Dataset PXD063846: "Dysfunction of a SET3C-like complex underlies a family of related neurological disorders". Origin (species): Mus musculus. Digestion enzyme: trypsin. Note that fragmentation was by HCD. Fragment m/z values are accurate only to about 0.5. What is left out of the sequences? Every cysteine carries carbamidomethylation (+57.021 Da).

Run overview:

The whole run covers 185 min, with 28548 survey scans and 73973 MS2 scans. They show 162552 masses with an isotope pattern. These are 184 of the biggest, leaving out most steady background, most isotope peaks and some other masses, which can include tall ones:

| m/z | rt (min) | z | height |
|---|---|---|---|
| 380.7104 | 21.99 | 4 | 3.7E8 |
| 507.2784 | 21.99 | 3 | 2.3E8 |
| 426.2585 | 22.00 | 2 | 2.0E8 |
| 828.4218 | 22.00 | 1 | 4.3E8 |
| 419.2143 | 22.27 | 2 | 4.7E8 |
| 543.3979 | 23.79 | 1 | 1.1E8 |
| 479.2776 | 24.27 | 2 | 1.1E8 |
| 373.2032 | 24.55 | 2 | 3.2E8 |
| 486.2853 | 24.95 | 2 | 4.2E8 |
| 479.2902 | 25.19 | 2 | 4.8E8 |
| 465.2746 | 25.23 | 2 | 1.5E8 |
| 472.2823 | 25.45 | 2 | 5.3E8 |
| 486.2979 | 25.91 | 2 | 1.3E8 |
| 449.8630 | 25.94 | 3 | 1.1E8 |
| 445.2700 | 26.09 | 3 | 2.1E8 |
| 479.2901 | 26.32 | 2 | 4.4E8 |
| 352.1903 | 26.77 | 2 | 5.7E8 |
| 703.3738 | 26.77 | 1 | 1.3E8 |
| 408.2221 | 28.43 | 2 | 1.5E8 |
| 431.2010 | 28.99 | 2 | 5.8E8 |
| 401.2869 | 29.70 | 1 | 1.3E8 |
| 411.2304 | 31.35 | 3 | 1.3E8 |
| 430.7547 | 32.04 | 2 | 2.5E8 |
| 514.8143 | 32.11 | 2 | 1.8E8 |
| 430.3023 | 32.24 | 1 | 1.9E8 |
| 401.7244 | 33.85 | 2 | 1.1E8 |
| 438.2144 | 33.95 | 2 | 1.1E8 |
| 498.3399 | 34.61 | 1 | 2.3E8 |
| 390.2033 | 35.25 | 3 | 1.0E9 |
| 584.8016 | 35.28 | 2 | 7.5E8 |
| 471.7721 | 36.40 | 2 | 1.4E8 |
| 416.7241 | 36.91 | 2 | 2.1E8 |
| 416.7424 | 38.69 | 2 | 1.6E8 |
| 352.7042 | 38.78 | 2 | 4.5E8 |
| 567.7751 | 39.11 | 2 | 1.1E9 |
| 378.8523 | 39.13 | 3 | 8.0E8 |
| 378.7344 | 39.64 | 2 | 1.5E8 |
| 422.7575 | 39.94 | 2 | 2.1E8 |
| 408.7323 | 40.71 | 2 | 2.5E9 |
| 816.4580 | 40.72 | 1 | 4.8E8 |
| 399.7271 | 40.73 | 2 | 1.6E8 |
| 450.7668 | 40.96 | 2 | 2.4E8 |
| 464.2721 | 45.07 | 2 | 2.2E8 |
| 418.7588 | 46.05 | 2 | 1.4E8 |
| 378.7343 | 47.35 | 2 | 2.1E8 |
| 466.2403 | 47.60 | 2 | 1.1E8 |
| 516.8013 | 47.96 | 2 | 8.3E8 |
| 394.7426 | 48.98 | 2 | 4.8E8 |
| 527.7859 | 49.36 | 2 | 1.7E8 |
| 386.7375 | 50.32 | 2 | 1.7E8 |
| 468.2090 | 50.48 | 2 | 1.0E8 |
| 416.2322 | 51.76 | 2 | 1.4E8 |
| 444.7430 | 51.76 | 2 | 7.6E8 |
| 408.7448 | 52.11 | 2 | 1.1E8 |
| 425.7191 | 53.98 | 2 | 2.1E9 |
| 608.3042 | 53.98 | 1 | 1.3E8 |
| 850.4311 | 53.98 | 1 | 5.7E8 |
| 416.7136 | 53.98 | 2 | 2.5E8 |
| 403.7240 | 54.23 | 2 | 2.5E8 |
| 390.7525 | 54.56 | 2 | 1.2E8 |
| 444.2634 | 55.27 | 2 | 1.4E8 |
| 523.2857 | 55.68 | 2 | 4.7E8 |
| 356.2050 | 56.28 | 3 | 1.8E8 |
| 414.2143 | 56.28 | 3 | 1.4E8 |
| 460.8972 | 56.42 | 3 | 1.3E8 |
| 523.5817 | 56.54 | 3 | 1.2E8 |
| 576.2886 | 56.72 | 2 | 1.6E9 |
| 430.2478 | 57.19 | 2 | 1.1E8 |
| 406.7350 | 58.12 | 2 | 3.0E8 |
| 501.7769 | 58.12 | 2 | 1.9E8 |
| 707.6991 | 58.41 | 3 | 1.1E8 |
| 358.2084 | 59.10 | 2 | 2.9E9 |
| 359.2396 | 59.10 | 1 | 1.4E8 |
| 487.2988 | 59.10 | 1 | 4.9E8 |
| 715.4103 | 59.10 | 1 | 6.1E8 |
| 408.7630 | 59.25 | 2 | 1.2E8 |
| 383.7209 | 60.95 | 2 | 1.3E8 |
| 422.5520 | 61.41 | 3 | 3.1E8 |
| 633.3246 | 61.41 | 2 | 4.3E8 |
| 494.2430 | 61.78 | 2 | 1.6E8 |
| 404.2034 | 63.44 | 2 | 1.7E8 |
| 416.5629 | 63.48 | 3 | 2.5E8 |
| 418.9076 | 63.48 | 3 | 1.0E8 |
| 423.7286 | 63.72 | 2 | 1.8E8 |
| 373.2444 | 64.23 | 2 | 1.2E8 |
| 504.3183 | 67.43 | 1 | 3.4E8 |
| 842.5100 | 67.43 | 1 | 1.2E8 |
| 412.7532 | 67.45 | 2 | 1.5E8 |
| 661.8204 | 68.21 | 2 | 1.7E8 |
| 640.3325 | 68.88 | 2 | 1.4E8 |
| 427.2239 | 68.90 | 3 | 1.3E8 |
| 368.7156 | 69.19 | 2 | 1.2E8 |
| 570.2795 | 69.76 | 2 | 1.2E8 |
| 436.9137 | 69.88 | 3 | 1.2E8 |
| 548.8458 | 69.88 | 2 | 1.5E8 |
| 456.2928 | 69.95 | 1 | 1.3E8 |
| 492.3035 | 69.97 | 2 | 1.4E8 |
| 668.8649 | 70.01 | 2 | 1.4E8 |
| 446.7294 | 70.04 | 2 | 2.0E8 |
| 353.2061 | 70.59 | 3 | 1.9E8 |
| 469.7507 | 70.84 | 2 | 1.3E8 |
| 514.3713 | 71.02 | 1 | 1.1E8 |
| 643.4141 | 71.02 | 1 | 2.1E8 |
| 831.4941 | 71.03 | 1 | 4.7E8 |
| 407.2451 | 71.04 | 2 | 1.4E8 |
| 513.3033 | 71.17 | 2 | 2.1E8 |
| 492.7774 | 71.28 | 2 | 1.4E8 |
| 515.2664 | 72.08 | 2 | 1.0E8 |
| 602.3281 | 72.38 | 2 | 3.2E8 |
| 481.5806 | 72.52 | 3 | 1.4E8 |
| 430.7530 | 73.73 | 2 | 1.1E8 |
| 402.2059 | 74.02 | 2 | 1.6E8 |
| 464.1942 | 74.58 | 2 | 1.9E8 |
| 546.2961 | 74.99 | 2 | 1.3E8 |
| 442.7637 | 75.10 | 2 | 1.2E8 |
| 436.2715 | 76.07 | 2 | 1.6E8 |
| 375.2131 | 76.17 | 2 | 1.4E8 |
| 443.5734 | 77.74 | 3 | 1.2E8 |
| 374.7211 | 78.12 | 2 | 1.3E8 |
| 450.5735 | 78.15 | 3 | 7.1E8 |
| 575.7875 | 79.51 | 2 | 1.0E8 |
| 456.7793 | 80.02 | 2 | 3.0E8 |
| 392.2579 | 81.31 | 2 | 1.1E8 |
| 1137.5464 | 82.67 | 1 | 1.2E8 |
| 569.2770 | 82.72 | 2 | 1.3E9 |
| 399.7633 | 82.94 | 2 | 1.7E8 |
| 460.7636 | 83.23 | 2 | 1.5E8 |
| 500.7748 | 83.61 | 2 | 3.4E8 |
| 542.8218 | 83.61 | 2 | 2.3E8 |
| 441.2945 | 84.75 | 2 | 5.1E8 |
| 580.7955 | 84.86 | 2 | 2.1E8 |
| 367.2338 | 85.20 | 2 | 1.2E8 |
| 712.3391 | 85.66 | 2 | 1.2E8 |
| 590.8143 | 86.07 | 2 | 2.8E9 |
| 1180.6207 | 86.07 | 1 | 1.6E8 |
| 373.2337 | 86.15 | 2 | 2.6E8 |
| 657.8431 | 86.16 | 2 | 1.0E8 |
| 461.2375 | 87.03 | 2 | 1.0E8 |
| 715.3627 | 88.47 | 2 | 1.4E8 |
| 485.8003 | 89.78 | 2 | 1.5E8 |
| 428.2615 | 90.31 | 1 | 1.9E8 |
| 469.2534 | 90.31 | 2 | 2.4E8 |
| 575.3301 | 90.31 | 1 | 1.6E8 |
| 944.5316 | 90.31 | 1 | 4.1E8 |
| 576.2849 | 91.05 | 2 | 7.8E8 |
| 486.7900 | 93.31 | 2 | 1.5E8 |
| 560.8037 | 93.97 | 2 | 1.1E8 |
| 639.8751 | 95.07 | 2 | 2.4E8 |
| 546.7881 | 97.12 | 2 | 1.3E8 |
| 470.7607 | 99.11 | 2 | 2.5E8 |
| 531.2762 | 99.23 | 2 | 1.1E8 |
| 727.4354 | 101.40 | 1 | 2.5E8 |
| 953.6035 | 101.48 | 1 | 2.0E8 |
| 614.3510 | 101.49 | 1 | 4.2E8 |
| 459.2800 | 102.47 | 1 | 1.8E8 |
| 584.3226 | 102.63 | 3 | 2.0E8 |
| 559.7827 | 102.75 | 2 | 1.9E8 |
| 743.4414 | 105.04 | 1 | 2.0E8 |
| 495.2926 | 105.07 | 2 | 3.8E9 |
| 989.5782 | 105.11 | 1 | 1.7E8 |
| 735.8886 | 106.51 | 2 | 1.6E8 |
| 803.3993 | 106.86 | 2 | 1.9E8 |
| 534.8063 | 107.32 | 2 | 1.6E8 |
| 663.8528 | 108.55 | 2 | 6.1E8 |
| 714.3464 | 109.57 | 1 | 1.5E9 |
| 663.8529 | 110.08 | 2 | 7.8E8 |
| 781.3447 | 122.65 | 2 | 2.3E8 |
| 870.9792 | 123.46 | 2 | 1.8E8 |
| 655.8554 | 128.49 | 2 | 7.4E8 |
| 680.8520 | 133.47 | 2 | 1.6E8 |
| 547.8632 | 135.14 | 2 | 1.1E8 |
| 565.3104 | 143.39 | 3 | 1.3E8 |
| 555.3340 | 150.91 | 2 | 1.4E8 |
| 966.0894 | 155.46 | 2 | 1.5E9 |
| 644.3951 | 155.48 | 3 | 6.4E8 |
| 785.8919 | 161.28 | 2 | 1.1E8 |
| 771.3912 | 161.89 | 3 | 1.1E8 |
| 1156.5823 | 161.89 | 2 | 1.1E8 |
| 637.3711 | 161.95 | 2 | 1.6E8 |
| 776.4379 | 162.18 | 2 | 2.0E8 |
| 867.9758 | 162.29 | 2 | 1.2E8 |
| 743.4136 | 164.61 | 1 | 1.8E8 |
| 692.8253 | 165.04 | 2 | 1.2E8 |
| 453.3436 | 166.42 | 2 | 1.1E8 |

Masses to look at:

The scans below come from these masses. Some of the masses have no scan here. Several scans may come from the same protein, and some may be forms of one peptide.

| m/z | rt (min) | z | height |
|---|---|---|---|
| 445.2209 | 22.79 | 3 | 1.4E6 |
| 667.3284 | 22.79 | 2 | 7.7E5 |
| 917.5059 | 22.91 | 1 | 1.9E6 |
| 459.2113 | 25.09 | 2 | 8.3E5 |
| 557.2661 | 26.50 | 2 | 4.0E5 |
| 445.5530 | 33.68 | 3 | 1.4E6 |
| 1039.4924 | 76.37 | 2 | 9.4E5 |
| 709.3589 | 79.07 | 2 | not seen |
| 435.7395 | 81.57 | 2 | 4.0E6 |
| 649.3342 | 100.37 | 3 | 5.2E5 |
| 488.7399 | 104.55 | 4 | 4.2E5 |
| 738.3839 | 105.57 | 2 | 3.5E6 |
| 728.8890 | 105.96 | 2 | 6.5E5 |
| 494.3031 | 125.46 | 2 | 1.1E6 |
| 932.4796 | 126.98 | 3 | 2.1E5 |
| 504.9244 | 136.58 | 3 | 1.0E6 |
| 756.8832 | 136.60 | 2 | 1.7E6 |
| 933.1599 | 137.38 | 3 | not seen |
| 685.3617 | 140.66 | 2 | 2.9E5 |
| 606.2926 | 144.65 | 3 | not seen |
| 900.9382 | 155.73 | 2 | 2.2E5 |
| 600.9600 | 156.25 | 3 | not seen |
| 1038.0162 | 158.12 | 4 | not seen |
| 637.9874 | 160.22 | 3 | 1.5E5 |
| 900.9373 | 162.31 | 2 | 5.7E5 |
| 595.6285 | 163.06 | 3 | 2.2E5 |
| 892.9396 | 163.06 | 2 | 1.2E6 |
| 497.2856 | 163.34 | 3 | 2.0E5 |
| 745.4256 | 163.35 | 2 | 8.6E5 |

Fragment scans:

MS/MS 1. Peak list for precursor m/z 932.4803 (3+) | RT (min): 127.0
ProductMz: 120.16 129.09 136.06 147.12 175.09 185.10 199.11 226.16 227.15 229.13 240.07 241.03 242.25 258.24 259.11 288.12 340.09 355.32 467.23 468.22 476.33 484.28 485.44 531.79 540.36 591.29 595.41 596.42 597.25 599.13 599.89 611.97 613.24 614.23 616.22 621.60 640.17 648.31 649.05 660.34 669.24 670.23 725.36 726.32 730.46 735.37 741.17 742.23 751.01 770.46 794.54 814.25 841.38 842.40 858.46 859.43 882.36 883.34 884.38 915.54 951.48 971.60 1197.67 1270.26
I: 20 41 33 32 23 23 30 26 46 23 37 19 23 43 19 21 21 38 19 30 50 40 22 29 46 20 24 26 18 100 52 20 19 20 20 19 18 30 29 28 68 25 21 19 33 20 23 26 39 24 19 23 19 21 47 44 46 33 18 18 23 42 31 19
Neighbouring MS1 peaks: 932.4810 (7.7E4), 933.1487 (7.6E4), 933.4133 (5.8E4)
Best candidate: EQ[+0.9840]PEKEPELQQYVPQLQNNTILR
Posterior probability: 0.45
Other candidates: EQPEKEPELQQYVPQ[+0.9840]LQNNTILR 0.10; EQPEKEPELQQ[+0.9840]YVPQLQNNTILR 0.10; EQPEKEPELQQYVPQLQ[+0.9840]NNTILR 0.10
The fragments leave the site open.
Ions assigned for the first candidate: imm Y 136.06 | y1 175.09 | y2 288.12 | b4-H2O 467.23 | b4-NH3 468.22 | b5-H2O 595.41 | b5-NH3 or b10-H2O++ 596.42 | y10++ 599.13 | b5 613.24 | y5 616.22 | y11++ 648.31 | b11-H2O++ 660.34 | b11++ 669.24 | b6-NH3 725.36 | y6 730.46 | b12++ 751.01 | y20+++ 814.25 | y7 858.46 | b8-NH3 951.48 | y8 971.60

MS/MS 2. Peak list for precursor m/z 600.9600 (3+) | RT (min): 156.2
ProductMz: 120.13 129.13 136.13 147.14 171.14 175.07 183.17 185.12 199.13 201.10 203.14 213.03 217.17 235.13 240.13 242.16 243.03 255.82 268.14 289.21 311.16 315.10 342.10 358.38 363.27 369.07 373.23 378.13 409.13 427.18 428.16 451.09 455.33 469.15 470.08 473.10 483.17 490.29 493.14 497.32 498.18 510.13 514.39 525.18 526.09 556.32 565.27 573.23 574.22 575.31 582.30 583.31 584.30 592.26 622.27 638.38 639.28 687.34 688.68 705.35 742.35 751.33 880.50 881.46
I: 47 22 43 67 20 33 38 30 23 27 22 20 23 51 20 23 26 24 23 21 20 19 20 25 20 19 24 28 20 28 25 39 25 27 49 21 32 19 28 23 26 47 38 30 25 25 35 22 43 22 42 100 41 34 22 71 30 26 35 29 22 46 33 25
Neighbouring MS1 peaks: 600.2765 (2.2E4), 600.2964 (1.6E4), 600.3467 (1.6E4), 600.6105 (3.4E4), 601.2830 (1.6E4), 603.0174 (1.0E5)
Best candidate: YVDFPITDVLQM[+15.9949]MGR
Posterior probability: 0.90
Other candidates: YVDFPITDVLQMM[+15.9949]GR 0.10
The fragments leave the site open.
Ions assigned for the first candidate: imm F 120.13 | imm Y 136.13 | y1 175.07 | a2 235.13 | y4++ 255.82 | y3 363.27 | b3 378.13 | y8++ 483.17 | y4-NH3 493.14 | y4 510.13 | b4 525.18 | b10-H2O++ 573.23 | b10++ 582.30 | b5 622.27 | y5 638.38 | y5 isotope 639.28 | y6 751.33

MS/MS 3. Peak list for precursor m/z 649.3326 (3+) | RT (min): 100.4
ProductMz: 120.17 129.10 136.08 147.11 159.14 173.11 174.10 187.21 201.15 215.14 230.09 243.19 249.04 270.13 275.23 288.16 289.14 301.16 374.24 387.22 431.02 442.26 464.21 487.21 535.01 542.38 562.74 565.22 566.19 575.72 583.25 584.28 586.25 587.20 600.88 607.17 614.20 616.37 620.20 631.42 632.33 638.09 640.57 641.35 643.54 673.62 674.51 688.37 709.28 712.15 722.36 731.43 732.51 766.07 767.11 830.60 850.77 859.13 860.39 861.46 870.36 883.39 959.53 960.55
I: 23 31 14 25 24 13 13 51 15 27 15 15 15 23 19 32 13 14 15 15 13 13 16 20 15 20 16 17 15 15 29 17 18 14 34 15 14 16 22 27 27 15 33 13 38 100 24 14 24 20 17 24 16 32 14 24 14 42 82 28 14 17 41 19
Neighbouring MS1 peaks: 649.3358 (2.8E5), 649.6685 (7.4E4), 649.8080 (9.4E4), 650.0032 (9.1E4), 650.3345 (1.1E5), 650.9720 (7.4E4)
Best candidate: AGTGENAPW[+3.9949]VVEDELVKK
Posterior probability: 0.85
Ions assigned: b2 129.10 | y1 147.11 | b3 230.09 | y2 275.23 | y3 374.24 | y4 487.21 | b7-H2O 583.25 | y5 616.37 | prec-H2O+++ 643.54 | y11++ 673.62 | y6 731.43 | y13++ 766.07 | y14++ 830.60 | y15++ 859.13 | y7 860.39 | y7 isotope 861.46 | b9-H2O 870.36 | y8 959.53 | y8 isotope 960.55

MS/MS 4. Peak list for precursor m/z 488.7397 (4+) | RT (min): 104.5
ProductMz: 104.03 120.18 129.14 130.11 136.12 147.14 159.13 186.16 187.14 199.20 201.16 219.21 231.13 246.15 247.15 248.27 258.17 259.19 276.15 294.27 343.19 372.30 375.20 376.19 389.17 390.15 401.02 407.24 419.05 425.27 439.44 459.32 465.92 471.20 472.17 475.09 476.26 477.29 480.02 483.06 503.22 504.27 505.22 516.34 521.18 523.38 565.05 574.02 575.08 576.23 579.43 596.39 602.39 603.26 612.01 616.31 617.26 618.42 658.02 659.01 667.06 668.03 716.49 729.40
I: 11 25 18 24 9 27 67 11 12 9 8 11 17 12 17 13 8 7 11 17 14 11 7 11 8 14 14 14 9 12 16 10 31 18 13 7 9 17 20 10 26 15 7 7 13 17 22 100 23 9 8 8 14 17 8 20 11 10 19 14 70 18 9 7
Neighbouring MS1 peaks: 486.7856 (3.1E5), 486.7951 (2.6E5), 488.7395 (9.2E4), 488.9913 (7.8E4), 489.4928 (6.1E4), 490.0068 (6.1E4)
Best candidate: QFMNVWTDHEKEIFK
Posterior probability: 0.99
Ions assigned: imm M 104.03 | imm F 120.18 | y1-H2O 129.14 | y1 147.14 | imm W 159.13 | b2-H2O 258.17 | b2 276.15 | y2 294.27 | b3-H2O or y3-H2O 389.17 | b3-NH3 or y3-NH3 390.15 | y3 or b3 407.24 | y7++ 465.92 | b4 521.18 | y8++ 523.38 | y9++ 574.02 | y10++ 667.06 | y11++ 716.49

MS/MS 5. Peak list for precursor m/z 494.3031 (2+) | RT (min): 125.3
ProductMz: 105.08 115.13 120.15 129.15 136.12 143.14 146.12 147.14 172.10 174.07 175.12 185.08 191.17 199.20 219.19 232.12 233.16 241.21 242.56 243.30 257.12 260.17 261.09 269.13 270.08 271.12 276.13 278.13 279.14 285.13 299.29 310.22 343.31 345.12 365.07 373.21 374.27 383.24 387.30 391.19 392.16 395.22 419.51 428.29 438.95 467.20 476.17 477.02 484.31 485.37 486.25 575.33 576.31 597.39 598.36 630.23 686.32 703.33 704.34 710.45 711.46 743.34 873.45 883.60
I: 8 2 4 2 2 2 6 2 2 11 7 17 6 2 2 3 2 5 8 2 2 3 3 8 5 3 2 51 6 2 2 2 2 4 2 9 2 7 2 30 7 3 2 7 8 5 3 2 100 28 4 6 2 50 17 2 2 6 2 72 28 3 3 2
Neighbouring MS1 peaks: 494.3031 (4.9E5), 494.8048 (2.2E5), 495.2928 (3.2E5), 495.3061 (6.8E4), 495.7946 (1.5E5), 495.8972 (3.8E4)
Best candidate: SW[+3.9949]LLPVIR
Posterior probability: 0.90
Ions assigned: y1 175.12 | y4++ 242.56 | b2-H2O 260.17 | b2 278.13 | b3-H2O 373.21 | b3-H2O isotope 374.27 | y3 387.30 | b3 391.19 | b3 isotope 392.16 | y4 484.31 | y5 597.39 | y5 isotope 598.36 | y6 710.45 | y6 isotope 711.46 | y7-NH3 883.60

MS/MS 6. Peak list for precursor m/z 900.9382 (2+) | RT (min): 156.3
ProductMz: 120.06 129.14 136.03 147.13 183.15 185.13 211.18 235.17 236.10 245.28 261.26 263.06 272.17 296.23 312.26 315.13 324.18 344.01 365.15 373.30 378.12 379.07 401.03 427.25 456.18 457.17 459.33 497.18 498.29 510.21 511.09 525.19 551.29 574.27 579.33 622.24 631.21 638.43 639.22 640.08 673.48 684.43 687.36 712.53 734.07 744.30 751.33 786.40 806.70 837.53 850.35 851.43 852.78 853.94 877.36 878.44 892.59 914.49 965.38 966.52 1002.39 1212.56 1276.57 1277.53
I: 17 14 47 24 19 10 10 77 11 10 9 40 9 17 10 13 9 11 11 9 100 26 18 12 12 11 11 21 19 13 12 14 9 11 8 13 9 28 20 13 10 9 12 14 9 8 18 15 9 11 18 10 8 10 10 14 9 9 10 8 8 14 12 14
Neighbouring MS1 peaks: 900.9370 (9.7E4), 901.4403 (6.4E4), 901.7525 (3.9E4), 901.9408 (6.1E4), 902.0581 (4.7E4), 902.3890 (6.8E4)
Same neutral mass as scan 2, at another charge and at about the same time. A modification may sit on another residue here, which would move the fragments between the two sites. Shared peaks include that scan's b3, b4, b5, y4 and y6.
Best candidate: YVDFPITDVLQMM[+15.9949]GR
Posterior probability: 0.90
Other candidates: YVDFPITDVLQM[+15.9949]MGR 0.10
The fragments leave the site open.
Ions assigned for the first candidate: imm F 120.06 | a2 235.17 | b2 263.06 | b3 378.12 | a4 497.18 | y4 510.21 | b4 525.19 | b5 622.24 | y12++ 712.53 | y6 751.33 | y7 850.35 | y7 isotope 851.43 | y8 965.38 | y11 1276.57

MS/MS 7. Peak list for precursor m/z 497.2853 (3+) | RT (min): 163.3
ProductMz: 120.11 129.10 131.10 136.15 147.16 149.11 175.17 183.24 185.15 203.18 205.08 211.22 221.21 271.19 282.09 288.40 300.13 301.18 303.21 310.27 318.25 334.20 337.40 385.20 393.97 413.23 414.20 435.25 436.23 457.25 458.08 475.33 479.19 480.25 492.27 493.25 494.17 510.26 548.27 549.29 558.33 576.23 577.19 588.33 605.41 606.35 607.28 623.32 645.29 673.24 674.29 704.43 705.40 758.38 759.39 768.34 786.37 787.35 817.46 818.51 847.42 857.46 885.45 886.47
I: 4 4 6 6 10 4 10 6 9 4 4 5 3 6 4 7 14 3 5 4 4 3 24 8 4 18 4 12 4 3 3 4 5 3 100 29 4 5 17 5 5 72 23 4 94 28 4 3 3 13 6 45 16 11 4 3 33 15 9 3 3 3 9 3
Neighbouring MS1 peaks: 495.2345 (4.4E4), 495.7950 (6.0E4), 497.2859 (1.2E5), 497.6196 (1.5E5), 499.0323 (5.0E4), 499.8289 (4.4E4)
Best candidate: PSDLYPLVLGFLR
Posterior probability: 0.99
Ions assigned: imm F 120.11 | imm Y 136.15 | y1 175.17 | b2 185.15 | y2-NH3 271.19 | b3-H2O 282.09 | b3 300.13 | y5++ 303.21 | b6++ 337.40 | b4 413.23 | b4 isotope 414.20 | y3 435.25 | y3 isotope 436.23 | y4 492.27 | y4 isotope 493.25 | a5 548.27 | b5-H2O 558.33 | b5 576.23 | b5 isotope 577.19 | y5-NH3 588.33 | y5 605.41 | y5 isotope 606.35 | b6 673.24 | b6 isotope 674.29 | y6 704.43 | y6 isotope 705.40 | b7-H2O 768.34 | b7 786.37 | b7 isotope 787.35 | y7 817.46 | y7 isotope 818.51 | b8 885.45 | b8 isotope 886.47

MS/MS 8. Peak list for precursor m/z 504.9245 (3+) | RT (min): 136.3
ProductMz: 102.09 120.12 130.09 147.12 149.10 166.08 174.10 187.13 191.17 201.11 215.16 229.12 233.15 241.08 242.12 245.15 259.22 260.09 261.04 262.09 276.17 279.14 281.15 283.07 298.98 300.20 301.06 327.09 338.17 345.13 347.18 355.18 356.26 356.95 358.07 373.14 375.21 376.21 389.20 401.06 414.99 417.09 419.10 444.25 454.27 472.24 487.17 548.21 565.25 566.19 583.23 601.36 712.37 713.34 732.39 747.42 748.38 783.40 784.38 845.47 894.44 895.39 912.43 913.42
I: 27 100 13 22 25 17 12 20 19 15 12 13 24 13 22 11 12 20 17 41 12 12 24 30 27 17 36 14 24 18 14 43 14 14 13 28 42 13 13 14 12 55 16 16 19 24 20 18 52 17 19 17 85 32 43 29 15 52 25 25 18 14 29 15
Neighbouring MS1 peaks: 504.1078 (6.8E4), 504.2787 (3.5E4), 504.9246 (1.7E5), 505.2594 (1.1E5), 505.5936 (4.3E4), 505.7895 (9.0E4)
Best candidate: TGTLVEEAFW[+3.9949]IDK
Posterior probability: 0.90
Ions assigned: imm F 120.12 | y1-NH3 130.09 | y1 147.12 | b3-H2O 242.12 | b3 260.09 | y2 262.09 | b6++ 301.06 | b4-H2O 355.18 | b4-H2O isotope 356.26 | b4 373.14 | y3 375.21 | y3 isotope 376.21 | a5 444.25 | b5-H2O 454.27 | b5 472.24 | y4-NH3 548.21 | y4 565.25 | y4 isotope 566.19 | b6 601.36 | y5 712.37 | y5 isotope 713.34 | y6 783.40 | y6 isotope 784.38 | y7 912.43 | y7 isotope 913.42

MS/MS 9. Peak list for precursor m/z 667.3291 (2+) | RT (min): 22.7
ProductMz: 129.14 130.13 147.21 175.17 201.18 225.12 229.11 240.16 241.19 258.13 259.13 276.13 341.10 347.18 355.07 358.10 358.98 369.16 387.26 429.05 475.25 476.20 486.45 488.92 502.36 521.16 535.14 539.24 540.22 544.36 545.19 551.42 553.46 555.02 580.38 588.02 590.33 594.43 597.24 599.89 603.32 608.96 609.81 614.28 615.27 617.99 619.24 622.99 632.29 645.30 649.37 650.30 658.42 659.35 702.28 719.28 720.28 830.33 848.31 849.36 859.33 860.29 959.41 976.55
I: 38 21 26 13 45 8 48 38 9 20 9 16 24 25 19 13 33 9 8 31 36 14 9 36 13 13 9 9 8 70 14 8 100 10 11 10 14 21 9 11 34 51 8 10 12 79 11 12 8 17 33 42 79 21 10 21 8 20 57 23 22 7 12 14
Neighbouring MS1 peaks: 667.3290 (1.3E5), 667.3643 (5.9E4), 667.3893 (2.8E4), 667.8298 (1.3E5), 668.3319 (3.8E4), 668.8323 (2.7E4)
Best candidate: VEEKEEDKAEK
Posterior probability: 0.99
Ions assigned: y1-H2O 129.14 | y1 147.21 | a2 201.18 | b2 229.11 | y2-H2O 258.13 | y2 276.13 | y3 347.18 | b3 358.10 | y4 475.25 | y4 isotope 476.20 | y8++ 488.92 | y9++ 553.46 | y5 590.33 | b10++ 594.43 | b5-H2O 597.24 | b5 615.27 | y10++ 617.99 | prec-H2O++ 658.42 | y6-NH3 702.28 | y6 719.28 | y6 isotope 720.28 | y7-H2O 830.33 | y7 848.31 | y7 isotope 849.36 | b7 859.33 | b7 isotope 860.29 | y8-NH3 or a8 959.41 | y8 976.55

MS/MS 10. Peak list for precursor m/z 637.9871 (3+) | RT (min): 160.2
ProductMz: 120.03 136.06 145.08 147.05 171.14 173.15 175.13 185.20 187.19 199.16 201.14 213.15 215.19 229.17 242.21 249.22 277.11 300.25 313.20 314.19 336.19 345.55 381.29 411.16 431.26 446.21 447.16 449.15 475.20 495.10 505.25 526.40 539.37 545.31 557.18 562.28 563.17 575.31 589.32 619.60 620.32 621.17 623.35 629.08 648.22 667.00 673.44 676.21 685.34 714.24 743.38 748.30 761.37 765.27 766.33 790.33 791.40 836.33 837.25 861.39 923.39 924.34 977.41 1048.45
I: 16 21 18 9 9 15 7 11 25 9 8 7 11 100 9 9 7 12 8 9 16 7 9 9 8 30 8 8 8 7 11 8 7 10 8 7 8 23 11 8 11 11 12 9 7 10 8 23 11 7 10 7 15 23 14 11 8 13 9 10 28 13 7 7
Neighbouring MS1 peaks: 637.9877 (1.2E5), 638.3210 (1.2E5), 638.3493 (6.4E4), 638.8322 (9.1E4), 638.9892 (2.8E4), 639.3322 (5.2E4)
Best candidate: TAYILQAVESAW[+3.9949]EGVDR
Posterior probability: 0.90
Ions assigned: imm Y 136.06 | a2 145.08 | b2 173.15 | y1 175.13 | b3 336.19 | y4 446.21 | y4 isotope 447.16 | b4 449.15 | b9++ 495.10 | b5 562.28 | y5 575.31 | b6-NH3 673.44 | b7-H2O 743.38 | y6-NH3 748.30 | b7 761.37 | y6 765.27 | y6 isotope 766.33 | y7 836.33 | y8 923.39 | y8 isotope 924.34

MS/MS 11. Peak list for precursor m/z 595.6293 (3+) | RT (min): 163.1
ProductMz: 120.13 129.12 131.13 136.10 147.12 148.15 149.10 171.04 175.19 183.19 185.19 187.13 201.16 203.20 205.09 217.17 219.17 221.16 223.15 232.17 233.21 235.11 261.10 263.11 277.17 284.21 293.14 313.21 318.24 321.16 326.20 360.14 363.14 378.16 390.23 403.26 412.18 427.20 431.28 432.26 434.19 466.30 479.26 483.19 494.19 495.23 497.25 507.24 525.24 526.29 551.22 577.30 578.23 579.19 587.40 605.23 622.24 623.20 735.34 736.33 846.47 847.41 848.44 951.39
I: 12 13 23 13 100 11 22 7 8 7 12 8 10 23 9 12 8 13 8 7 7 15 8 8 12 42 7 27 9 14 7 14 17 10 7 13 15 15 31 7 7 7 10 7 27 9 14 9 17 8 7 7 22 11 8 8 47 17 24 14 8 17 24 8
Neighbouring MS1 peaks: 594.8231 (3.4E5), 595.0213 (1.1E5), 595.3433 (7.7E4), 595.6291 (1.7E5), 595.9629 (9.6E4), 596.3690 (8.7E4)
Against scan 2, the neutral mass is about 15.99 Da lighter. Shared peaks include that scan's b3, b4, y1 and y3. Shifted by that mass: scan 2's y4 to 494.19.
Best candidate: YVDFPITDVLQMMGR
Posterior probability: 0.99
Ions assigned: imm F 120.13 | imm Y 136.10 | y1 175.19 | y2 232.17 | a2 235.11 | b2 263.11 | b3-H2O 360.14 | y3 363.14 | b3 378.16 | y8-H2O++ 466.30 | y4 494.19 | y4 isotope 495.23 | a4 497.25 | b4-H2O 507.24 | b4 525.24 | y5-NH3 or b5-NH3 605.23 | y5 or b5 622.24 | y6 or b6 735.34 | b8 951.39

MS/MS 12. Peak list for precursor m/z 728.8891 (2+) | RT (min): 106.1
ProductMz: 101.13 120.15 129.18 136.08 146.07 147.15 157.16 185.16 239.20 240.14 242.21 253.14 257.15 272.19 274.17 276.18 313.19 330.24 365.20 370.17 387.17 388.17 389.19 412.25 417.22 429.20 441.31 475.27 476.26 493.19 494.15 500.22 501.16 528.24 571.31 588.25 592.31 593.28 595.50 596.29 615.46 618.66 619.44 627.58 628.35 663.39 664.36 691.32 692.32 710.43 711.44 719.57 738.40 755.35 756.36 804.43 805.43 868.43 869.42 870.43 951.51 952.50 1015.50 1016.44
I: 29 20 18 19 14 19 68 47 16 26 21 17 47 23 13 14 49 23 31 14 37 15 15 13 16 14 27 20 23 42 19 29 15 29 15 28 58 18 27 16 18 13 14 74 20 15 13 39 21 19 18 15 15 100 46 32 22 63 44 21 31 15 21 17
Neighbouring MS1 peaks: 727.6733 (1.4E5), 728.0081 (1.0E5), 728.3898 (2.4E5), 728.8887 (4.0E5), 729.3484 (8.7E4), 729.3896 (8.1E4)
Best candidate: not identified

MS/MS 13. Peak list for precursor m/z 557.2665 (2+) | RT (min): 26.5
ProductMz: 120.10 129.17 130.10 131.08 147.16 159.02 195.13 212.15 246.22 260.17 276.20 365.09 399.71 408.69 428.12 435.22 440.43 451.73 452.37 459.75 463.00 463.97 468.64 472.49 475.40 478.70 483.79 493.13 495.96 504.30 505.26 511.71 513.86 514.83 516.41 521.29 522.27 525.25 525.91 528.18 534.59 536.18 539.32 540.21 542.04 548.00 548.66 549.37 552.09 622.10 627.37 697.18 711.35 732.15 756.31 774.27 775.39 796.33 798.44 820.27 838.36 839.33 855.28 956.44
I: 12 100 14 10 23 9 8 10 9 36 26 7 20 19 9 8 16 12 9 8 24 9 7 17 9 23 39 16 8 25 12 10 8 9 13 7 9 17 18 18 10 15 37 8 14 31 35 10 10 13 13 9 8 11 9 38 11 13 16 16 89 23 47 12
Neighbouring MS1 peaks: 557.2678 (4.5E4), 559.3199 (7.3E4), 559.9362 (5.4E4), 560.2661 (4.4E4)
Best candidate: FKSEEQAM[+15.9949]K
Posterior probability: 0.99
Ions assigned: y1-H2O 129.17 | y1 147.16 | b2 276.20 | y3 365.09 | y8++ 483.79 | y4 493.13 | prec-H2O++ 548.66 | b7 or y7-H2O 820.27 | y7 838.36 | y7 isotope 839.33

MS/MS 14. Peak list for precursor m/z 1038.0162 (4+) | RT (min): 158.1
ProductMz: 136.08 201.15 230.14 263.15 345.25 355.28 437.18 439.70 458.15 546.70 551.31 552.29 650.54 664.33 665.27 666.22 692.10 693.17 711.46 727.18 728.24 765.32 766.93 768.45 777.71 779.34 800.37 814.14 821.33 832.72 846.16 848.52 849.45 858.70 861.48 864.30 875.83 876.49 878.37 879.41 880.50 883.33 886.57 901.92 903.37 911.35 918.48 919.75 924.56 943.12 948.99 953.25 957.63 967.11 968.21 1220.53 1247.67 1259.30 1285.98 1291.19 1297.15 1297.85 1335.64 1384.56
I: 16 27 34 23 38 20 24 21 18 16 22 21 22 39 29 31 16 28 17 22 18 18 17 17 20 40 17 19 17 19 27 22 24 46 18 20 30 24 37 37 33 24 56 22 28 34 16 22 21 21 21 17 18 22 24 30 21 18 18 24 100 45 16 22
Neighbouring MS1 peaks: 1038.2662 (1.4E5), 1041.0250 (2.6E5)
Best candidate: none found

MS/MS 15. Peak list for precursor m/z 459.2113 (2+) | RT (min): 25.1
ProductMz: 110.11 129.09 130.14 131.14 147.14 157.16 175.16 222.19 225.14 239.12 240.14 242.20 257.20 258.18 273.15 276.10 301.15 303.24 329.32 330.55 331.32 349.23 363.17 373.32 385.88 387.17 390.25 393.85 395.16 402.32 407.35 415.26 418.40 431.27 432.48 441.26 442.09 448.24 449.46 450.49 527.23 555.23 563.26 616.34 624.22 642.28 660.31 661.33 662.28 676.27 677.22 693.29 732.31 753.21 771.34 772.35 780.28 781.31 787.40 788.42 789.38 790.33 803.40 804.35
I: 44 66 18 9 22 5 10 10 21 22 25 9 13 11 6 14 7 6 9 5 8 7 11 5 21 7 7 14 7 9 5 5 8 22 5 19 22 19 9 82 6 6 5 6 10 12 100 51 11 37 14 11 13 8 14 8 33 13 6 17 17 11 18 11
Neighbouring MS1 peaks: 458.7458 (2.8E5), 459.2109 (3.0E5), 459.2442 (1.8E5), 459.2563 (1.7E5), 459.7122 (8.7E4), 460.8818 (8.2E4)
Best candidate: HSCGLSEK
Posterior probability: 0.99
Ions assigned: y1-H2O 129.09 | y1 147.14 | b2 225.14 | y2 276.10 | y3 363.17 | b4 442.09 | prec-H2O++ 450.49 | a5 527.23 | b5 555.23 | b6-H2O 624.22 | b6 642.28 | y6-NH3 676.27 | y6-NH3 isotope 677.22 | y6 693.29 | b7-H2O 753.21 | b7 771.34 | b7 isotope 772.35 | y7 780.28 | y7 isotope 781.31

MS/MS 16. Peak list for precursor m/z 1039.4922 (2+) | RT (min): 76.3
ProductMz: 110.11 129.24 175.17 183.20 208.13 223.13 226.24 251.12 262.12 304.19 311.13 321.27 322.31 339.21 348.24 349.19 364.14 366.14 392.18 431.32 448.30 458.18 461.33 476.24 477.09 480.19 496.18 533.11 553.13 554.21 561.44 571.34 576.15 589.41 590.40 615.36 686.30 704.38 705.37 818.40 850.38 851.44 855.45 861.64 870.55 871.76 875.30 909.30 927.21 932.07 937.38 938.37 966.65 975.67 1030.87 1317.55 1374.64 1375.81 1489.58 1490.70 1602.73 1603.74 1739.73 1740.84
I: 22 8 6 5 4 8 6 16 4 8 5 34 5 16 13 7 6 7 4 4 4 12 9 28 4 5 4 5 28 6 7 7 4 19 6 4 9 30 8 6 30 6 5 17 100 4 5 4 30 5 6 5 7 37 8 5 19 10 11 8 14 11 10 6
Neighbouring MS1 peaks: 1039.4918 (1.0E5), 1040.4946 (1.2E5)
Best candidate: KPLHLDGGYCSPAEGFSSR
Posterior probability: 0.99
Ions assigned: imm H 110.11 | y1 175.17 | b2-H2O 208.13 | b2 226.24 | y2 262.12 | a3 311.13 | b3-H2O 321.27 | b3 339.21 | y3 349.19 | a4 448.30 | b4-H2O 458.18 | b4 476.24 | b4 isotope 477.09 | y4 496.18 | y5 553.13 | y5 isotope 554.21 | a5 561.44 | b5-H2O 571.34 | b5 589.41 | b5 isotope 590.40 | b6-H2O 686.30 | b6 704.38 | b6 isotope 705.37 | b8 818.40 | y8 850.38 | y8 isotope 851.44 | y16-H2O++ 861.64 | y16++ 870.55 | y17++ 927.21 | y9 937.38 | y9 isotope 938.37 | y18++ 975.67 | y12 1317.55 | y13 1374.64 | y13 isotope 1375.81 | y14 1489.58 | y14 isotope 1490.70 | y15 1602.73 | y15 isotope 1603.74 | y16 1739.73 | y16 isotope 1740.84

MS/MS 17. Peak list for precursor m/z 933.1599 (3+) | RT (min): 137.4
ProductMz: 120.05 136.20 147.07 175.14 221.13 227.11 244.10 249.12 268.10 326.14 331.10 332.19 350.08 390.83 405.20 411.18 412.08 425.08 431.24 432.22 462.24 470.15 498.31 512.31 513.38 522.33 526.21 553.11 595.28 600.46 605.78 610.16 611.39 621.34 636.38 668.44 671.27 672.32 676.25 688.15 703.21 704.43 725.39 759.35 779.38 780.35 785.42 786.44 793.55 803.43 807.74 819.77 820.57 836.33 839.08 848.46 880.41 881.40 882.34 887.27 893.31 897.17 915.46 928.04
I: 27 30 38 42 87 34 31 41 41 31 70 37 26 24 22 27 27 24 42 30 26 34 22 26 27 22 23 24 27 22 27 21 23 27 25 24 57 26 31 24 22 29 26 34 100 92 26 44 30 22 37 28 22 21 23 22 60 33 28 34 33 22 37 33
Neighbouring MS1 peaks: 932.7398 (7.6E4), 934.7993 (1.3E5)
Best candidate: not identified

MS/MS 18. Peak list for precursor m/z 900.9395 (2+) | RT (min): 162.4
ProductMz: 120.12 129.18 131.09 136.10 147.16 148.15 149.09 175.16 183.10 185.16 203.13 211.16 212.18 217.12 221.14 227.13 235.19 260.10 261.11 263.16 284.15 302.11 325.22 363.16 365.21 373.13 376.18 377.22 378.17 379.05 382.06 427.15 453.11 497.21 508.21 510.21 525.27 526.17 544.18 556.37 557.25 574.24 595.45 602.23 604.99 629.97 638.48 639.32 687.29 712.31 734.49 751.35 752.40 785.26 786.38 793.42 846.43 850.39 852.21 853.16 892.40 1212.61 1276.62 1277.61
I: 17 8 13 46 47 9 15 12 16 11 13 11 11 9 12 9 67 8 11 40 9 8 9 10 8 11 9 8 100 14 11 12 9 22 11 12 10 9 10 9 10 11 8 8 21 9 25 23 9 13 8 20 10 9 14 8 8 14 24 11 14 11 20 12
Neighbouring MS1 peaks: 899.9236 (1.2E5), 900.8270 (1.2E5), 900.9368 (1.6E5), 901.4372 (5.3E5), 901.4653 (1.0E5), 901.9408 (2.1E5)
Same precursor as scan 6, but 6 min later. A modification may sit on another residue here, which would move the fragments between the two sites. The peaks in common include that scan's b2, b3, b4, y4, y6, y7, y11 and y12++.
Best candidate: YVDFPITDVLQM[+15.9949]MGR
Posterior probability: 0.55
Other candidates: YVDFPITDVLQMM[+15.9949]GR 0.45
The fragments leave the site open.
Ions assigned for the first candidate: imm F 120.12 | y1 175.16 | a2 235.19 | b2 263.16 | y3 363.16 | b3 378.17 | b3 isotope 379.05 | a4 497.21 | y4 510.21 | b4 525.27 | y12++ 712.31 | y6 751.35 | y6 isotope 752.40 | y7 850.39 | y11 1276.62 | y11 isotope 1277.61

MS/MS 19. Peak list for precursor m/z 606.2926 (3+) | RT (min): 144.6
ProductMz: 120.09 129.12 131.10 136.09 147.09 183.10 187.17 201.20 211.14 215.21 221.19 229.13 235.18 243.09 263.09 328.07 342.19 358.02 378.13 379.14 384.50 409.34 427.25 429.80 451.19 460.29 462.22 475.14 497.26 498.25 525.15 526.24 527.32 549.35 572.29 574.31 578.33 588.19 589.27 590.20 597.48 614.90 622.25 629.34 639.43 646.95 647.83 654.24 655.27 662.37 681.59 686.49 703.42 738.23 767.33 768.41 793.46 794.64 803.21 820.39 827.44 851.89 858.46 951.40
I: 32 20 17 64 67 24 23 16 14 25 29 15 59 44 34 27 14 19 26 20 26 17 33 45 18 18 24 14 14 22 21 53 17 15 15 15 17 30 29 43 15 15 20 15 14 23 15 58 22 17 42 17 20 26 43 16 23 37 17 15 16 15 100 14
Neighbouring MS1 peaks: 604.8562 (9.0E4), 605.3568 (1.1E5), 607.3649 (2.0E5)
Relative to scan 6, this peptide measures about 15.99 Da heavier. The peaks in common include that scan's b2, b3, b4 and b5. Moved by the same mass: that scan's y4 to 526.24, y6 to 767.33.
Best candidate: YVDFPITDVLQM[+15.9949]M[+15.9949]GR
Posterior probability: 0.99
Ions assigned: imm F 120.09 | imm Y 136.09 | a2 235.18 | b2 263.09 | b3 378.13 | y3 379.14 | b4 525.15 | y4 526.24 | y4 isotope 527.32 | b5 622.25 | y11++ 646.95 | y5 654.24 | y5 isotope 655.27 | y6 767.33 | y6 isotope 768.41 | b13++ 793.46 | y14++ 827.44 | b8 951.40

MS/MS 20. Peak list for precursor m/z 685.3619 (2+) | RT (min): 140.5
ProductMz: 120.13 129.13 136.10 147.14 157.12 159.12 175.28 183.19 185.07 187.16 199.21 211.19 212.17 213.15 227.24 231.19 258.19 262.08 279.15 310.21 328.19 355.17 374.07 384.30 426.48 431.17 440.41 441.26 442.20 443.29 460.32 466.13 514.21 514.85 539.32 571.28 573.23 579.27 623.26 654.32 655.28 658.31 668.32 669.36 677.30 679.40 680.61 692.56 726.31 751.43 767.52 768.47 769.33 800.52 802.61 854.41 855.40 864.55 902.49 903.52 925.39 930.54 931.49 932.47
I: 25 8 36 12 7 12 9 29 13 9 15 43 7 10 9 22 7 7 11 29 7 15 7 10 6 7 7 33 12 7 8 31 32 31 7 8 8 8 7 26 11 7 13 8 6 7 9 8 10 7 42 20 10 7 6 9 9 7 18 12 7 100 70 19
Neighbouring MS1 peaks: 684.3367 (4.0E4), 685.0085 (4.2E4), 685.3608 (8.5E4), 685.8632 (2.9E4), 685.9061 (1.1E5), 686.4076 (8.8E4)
Best candidate: unidentified

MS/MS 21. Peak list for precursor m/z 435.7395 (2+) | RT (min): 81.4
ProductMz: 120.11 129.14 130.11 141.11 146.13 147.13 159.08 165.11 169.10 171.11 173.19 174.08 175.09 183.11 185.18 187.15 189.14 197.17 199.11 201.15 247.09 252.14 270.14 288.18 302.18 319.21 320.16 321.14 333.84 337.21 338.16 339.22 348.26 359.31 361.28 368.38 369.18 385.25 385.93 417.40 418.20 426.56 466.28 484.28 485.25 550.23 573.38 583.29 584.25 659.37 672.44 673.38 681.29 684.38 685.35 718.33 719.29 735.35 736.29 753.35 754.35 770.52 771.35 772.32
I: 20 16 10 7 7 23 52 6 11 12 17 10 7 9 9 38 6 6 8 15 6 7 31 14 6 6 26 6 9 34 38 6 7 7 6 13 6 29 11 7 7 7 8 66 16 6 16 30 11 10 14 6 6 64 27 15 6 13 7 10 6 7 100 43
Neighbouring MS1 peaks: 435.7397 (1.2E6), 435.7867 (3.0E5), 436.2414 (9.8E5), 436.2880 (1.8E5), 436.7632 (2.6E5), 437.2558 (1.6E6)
Best candidate: VSTVFW[+3.9949]K
Posterior probability: 0.90
Ions assigned: imm F 120.11 | y1-H2O 129.14 | y1 147.13 | a2 159.08 | b2-H2O 169.10 | b2 187.15 | b3-H2O 270.14 | b3 288.18 | y2-H2O 319.21 | y2-NH3 320.16 | y2 337.21 | a4 359.31 | y3-H2O 466.28 | y3 484.28 | y3 isotope 485.25 | y4 583.29 | y4 isotope 584.25 | y5 684.38 | y5 isotope 685.35 | y6 771.35 | y6 isotope 772.32

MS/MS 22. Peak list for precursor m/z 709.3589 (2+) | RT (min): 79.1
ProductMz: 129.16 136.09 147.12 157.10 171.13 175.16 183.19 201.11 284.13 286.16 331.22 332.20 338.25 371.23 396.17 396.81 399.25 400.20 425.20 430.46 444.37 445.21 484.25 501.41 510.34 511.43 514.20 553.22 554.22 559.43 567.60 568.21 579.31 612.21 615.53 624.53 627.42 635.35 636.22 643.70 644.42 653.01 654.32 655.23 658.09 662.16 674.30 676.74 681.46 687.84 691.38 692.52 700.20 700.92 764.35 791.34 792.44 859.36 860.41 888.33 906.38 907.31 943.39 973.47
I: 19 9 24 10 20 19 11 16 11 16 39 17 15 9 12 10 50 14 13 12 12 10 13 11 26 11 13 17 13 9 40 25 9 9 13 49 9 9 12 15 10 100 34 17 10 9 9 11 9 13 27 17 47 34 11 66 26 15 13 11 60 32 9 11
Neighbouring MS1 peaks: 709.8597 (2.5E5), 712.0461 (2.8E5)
Best candidate: LGIDIDHTQSYR
Posterior probability: 0.50
Other candidates: IGIDIDHTQSYR 0.50
The I/L forms fit the peaks equally well.
Ions assigned for the first candidate: imm Y 136.09 | y1-H2O 157.10 | b2 171.13 | y1 175.16 | b3 284.13 | y2 338.25 | a4 371.23 | y6++ 396.17 | b4 399.25 | b4 isotope 400.20 | y3 425.20 | a5 484.25 | y8++ 510.34 | y4 553.22 | y9++ 567.60 | y10++ 624.53 | b6 627.42 | y11++ 653.01 | y5 654.32 | y5 isotope 655.23 | prec-H2O++ 700.20 | b7 764.35 | y6 791.34 | y6 isotope 792.44 | y7 906.38 | y7 isotope 907.31

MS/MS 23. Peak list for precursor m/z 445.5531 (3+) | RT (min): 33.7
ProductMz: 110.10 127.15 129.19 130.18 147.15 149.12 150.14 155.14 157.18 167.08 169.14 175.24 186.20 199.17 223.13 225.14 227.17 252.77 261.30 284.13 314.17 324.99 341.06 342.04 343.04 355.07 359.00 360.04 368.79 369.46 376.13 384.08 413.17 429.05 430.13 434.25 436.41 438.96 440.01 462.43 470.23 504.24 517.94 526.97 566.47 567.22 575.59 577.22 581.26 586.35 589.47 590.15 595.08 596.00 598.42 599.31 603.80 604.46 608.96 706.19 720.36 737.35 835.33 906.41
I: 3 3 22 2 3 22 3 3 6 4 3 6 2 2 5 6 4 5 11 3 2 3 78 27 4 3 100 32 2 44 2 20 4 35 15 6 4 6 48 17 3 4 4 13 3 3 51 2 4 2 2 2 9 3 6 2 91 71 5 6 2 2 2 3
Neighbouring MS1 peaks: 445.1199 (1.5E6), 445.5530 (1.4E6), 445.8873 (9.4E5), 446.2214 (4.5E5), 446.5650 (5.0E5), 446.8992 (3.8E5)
Best candidate: KGPEADSEW[+3.9949]RR
Posterior probability: 0.90
Ions assigned: b2-NH3 169.14 | y1 175.24 | b2 186.20 | y3++ 261.30 | y5++ 369.46 | y9+++ or a4 384.08 | y7++ 462.43 | y8++ 526.97 | y9++ 575.59 | y10-H2O++ or y10-NH3++ 595.08 | b6 598.42 | b6 isotope 599.31 | y10++ 603.80 | y5 737.35

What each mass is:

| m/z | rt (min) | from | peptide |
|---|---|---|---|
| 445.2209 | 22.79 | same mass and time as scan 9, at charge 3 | VEEKEEDKAEK |
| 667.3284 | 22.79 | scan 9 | VEEKEEDKAEK |
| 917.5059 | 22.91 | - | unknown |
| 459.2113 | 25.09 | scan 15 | HSCGLSEK |
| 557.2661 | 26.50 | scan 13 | FKSEEQAM[+15.9949]K |
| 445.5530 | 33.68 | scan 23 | KGPEADSEW[+3.9949]RR |
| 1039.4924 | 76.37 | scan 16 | KPLHLDGGYCSPAEGFSSR |
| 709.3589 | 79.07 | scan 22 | LGIDIDHTQSYR (I or L uncertain) |
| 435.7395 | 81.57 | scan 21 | VSTVFW[+3.9949]K |
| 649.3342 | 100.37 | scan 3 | AGTGENAPW[+3.9949]VVEDELVKK |
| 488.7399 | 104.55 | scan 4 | QFMNVWTDHEKEIFK |
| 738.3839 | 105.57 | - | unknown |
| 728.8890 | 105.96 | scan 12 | unknown |
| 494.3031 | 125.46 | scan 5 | SW[+3.9949]LLPVIR |
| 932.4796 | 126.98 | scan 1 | EQ[+0.9840]PEKEPELQQYVPQLQNNTILR (only a guess) |
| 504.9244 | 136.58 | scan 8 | TGTLVEEAFW[+3.9949]IDK |
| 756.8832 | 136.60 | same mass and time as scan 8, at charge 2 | TGTLVEEAFW[+3.9949]IDK |
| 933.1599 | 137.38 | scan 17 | unknown |
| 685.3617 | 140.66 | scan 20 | unknown |
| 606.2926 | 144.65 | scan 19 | YVDFPITDVLQM[+15.9949]M[+15.9949]GR |
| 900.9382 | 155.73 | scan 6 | YVDFPITDVLQMM[+15.9949]GR (site uncertain) |
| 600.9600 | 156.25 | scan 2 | YVDFPITDVLQM[+15.9949]MGR (site uncertain) |
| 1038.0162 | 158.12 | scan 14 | unknown |
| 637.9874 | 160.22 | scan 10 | TAYILQAVESAW[+3.9949]EGVDR |
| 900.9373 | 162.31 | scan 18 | YVDFPITDVLQM[+15.9949]MGR (site uncertain) |
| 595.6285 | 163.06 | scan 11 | YVDFPITDVLQMMGR |
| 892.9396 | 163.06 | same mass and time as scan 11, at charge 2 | YVDFPITDVLQMMGR |
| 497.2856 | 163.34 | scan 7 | PSDLYPLVLGFLR |
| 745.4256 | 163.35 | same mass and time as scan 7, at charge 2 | PSDLYPLVLGFLR |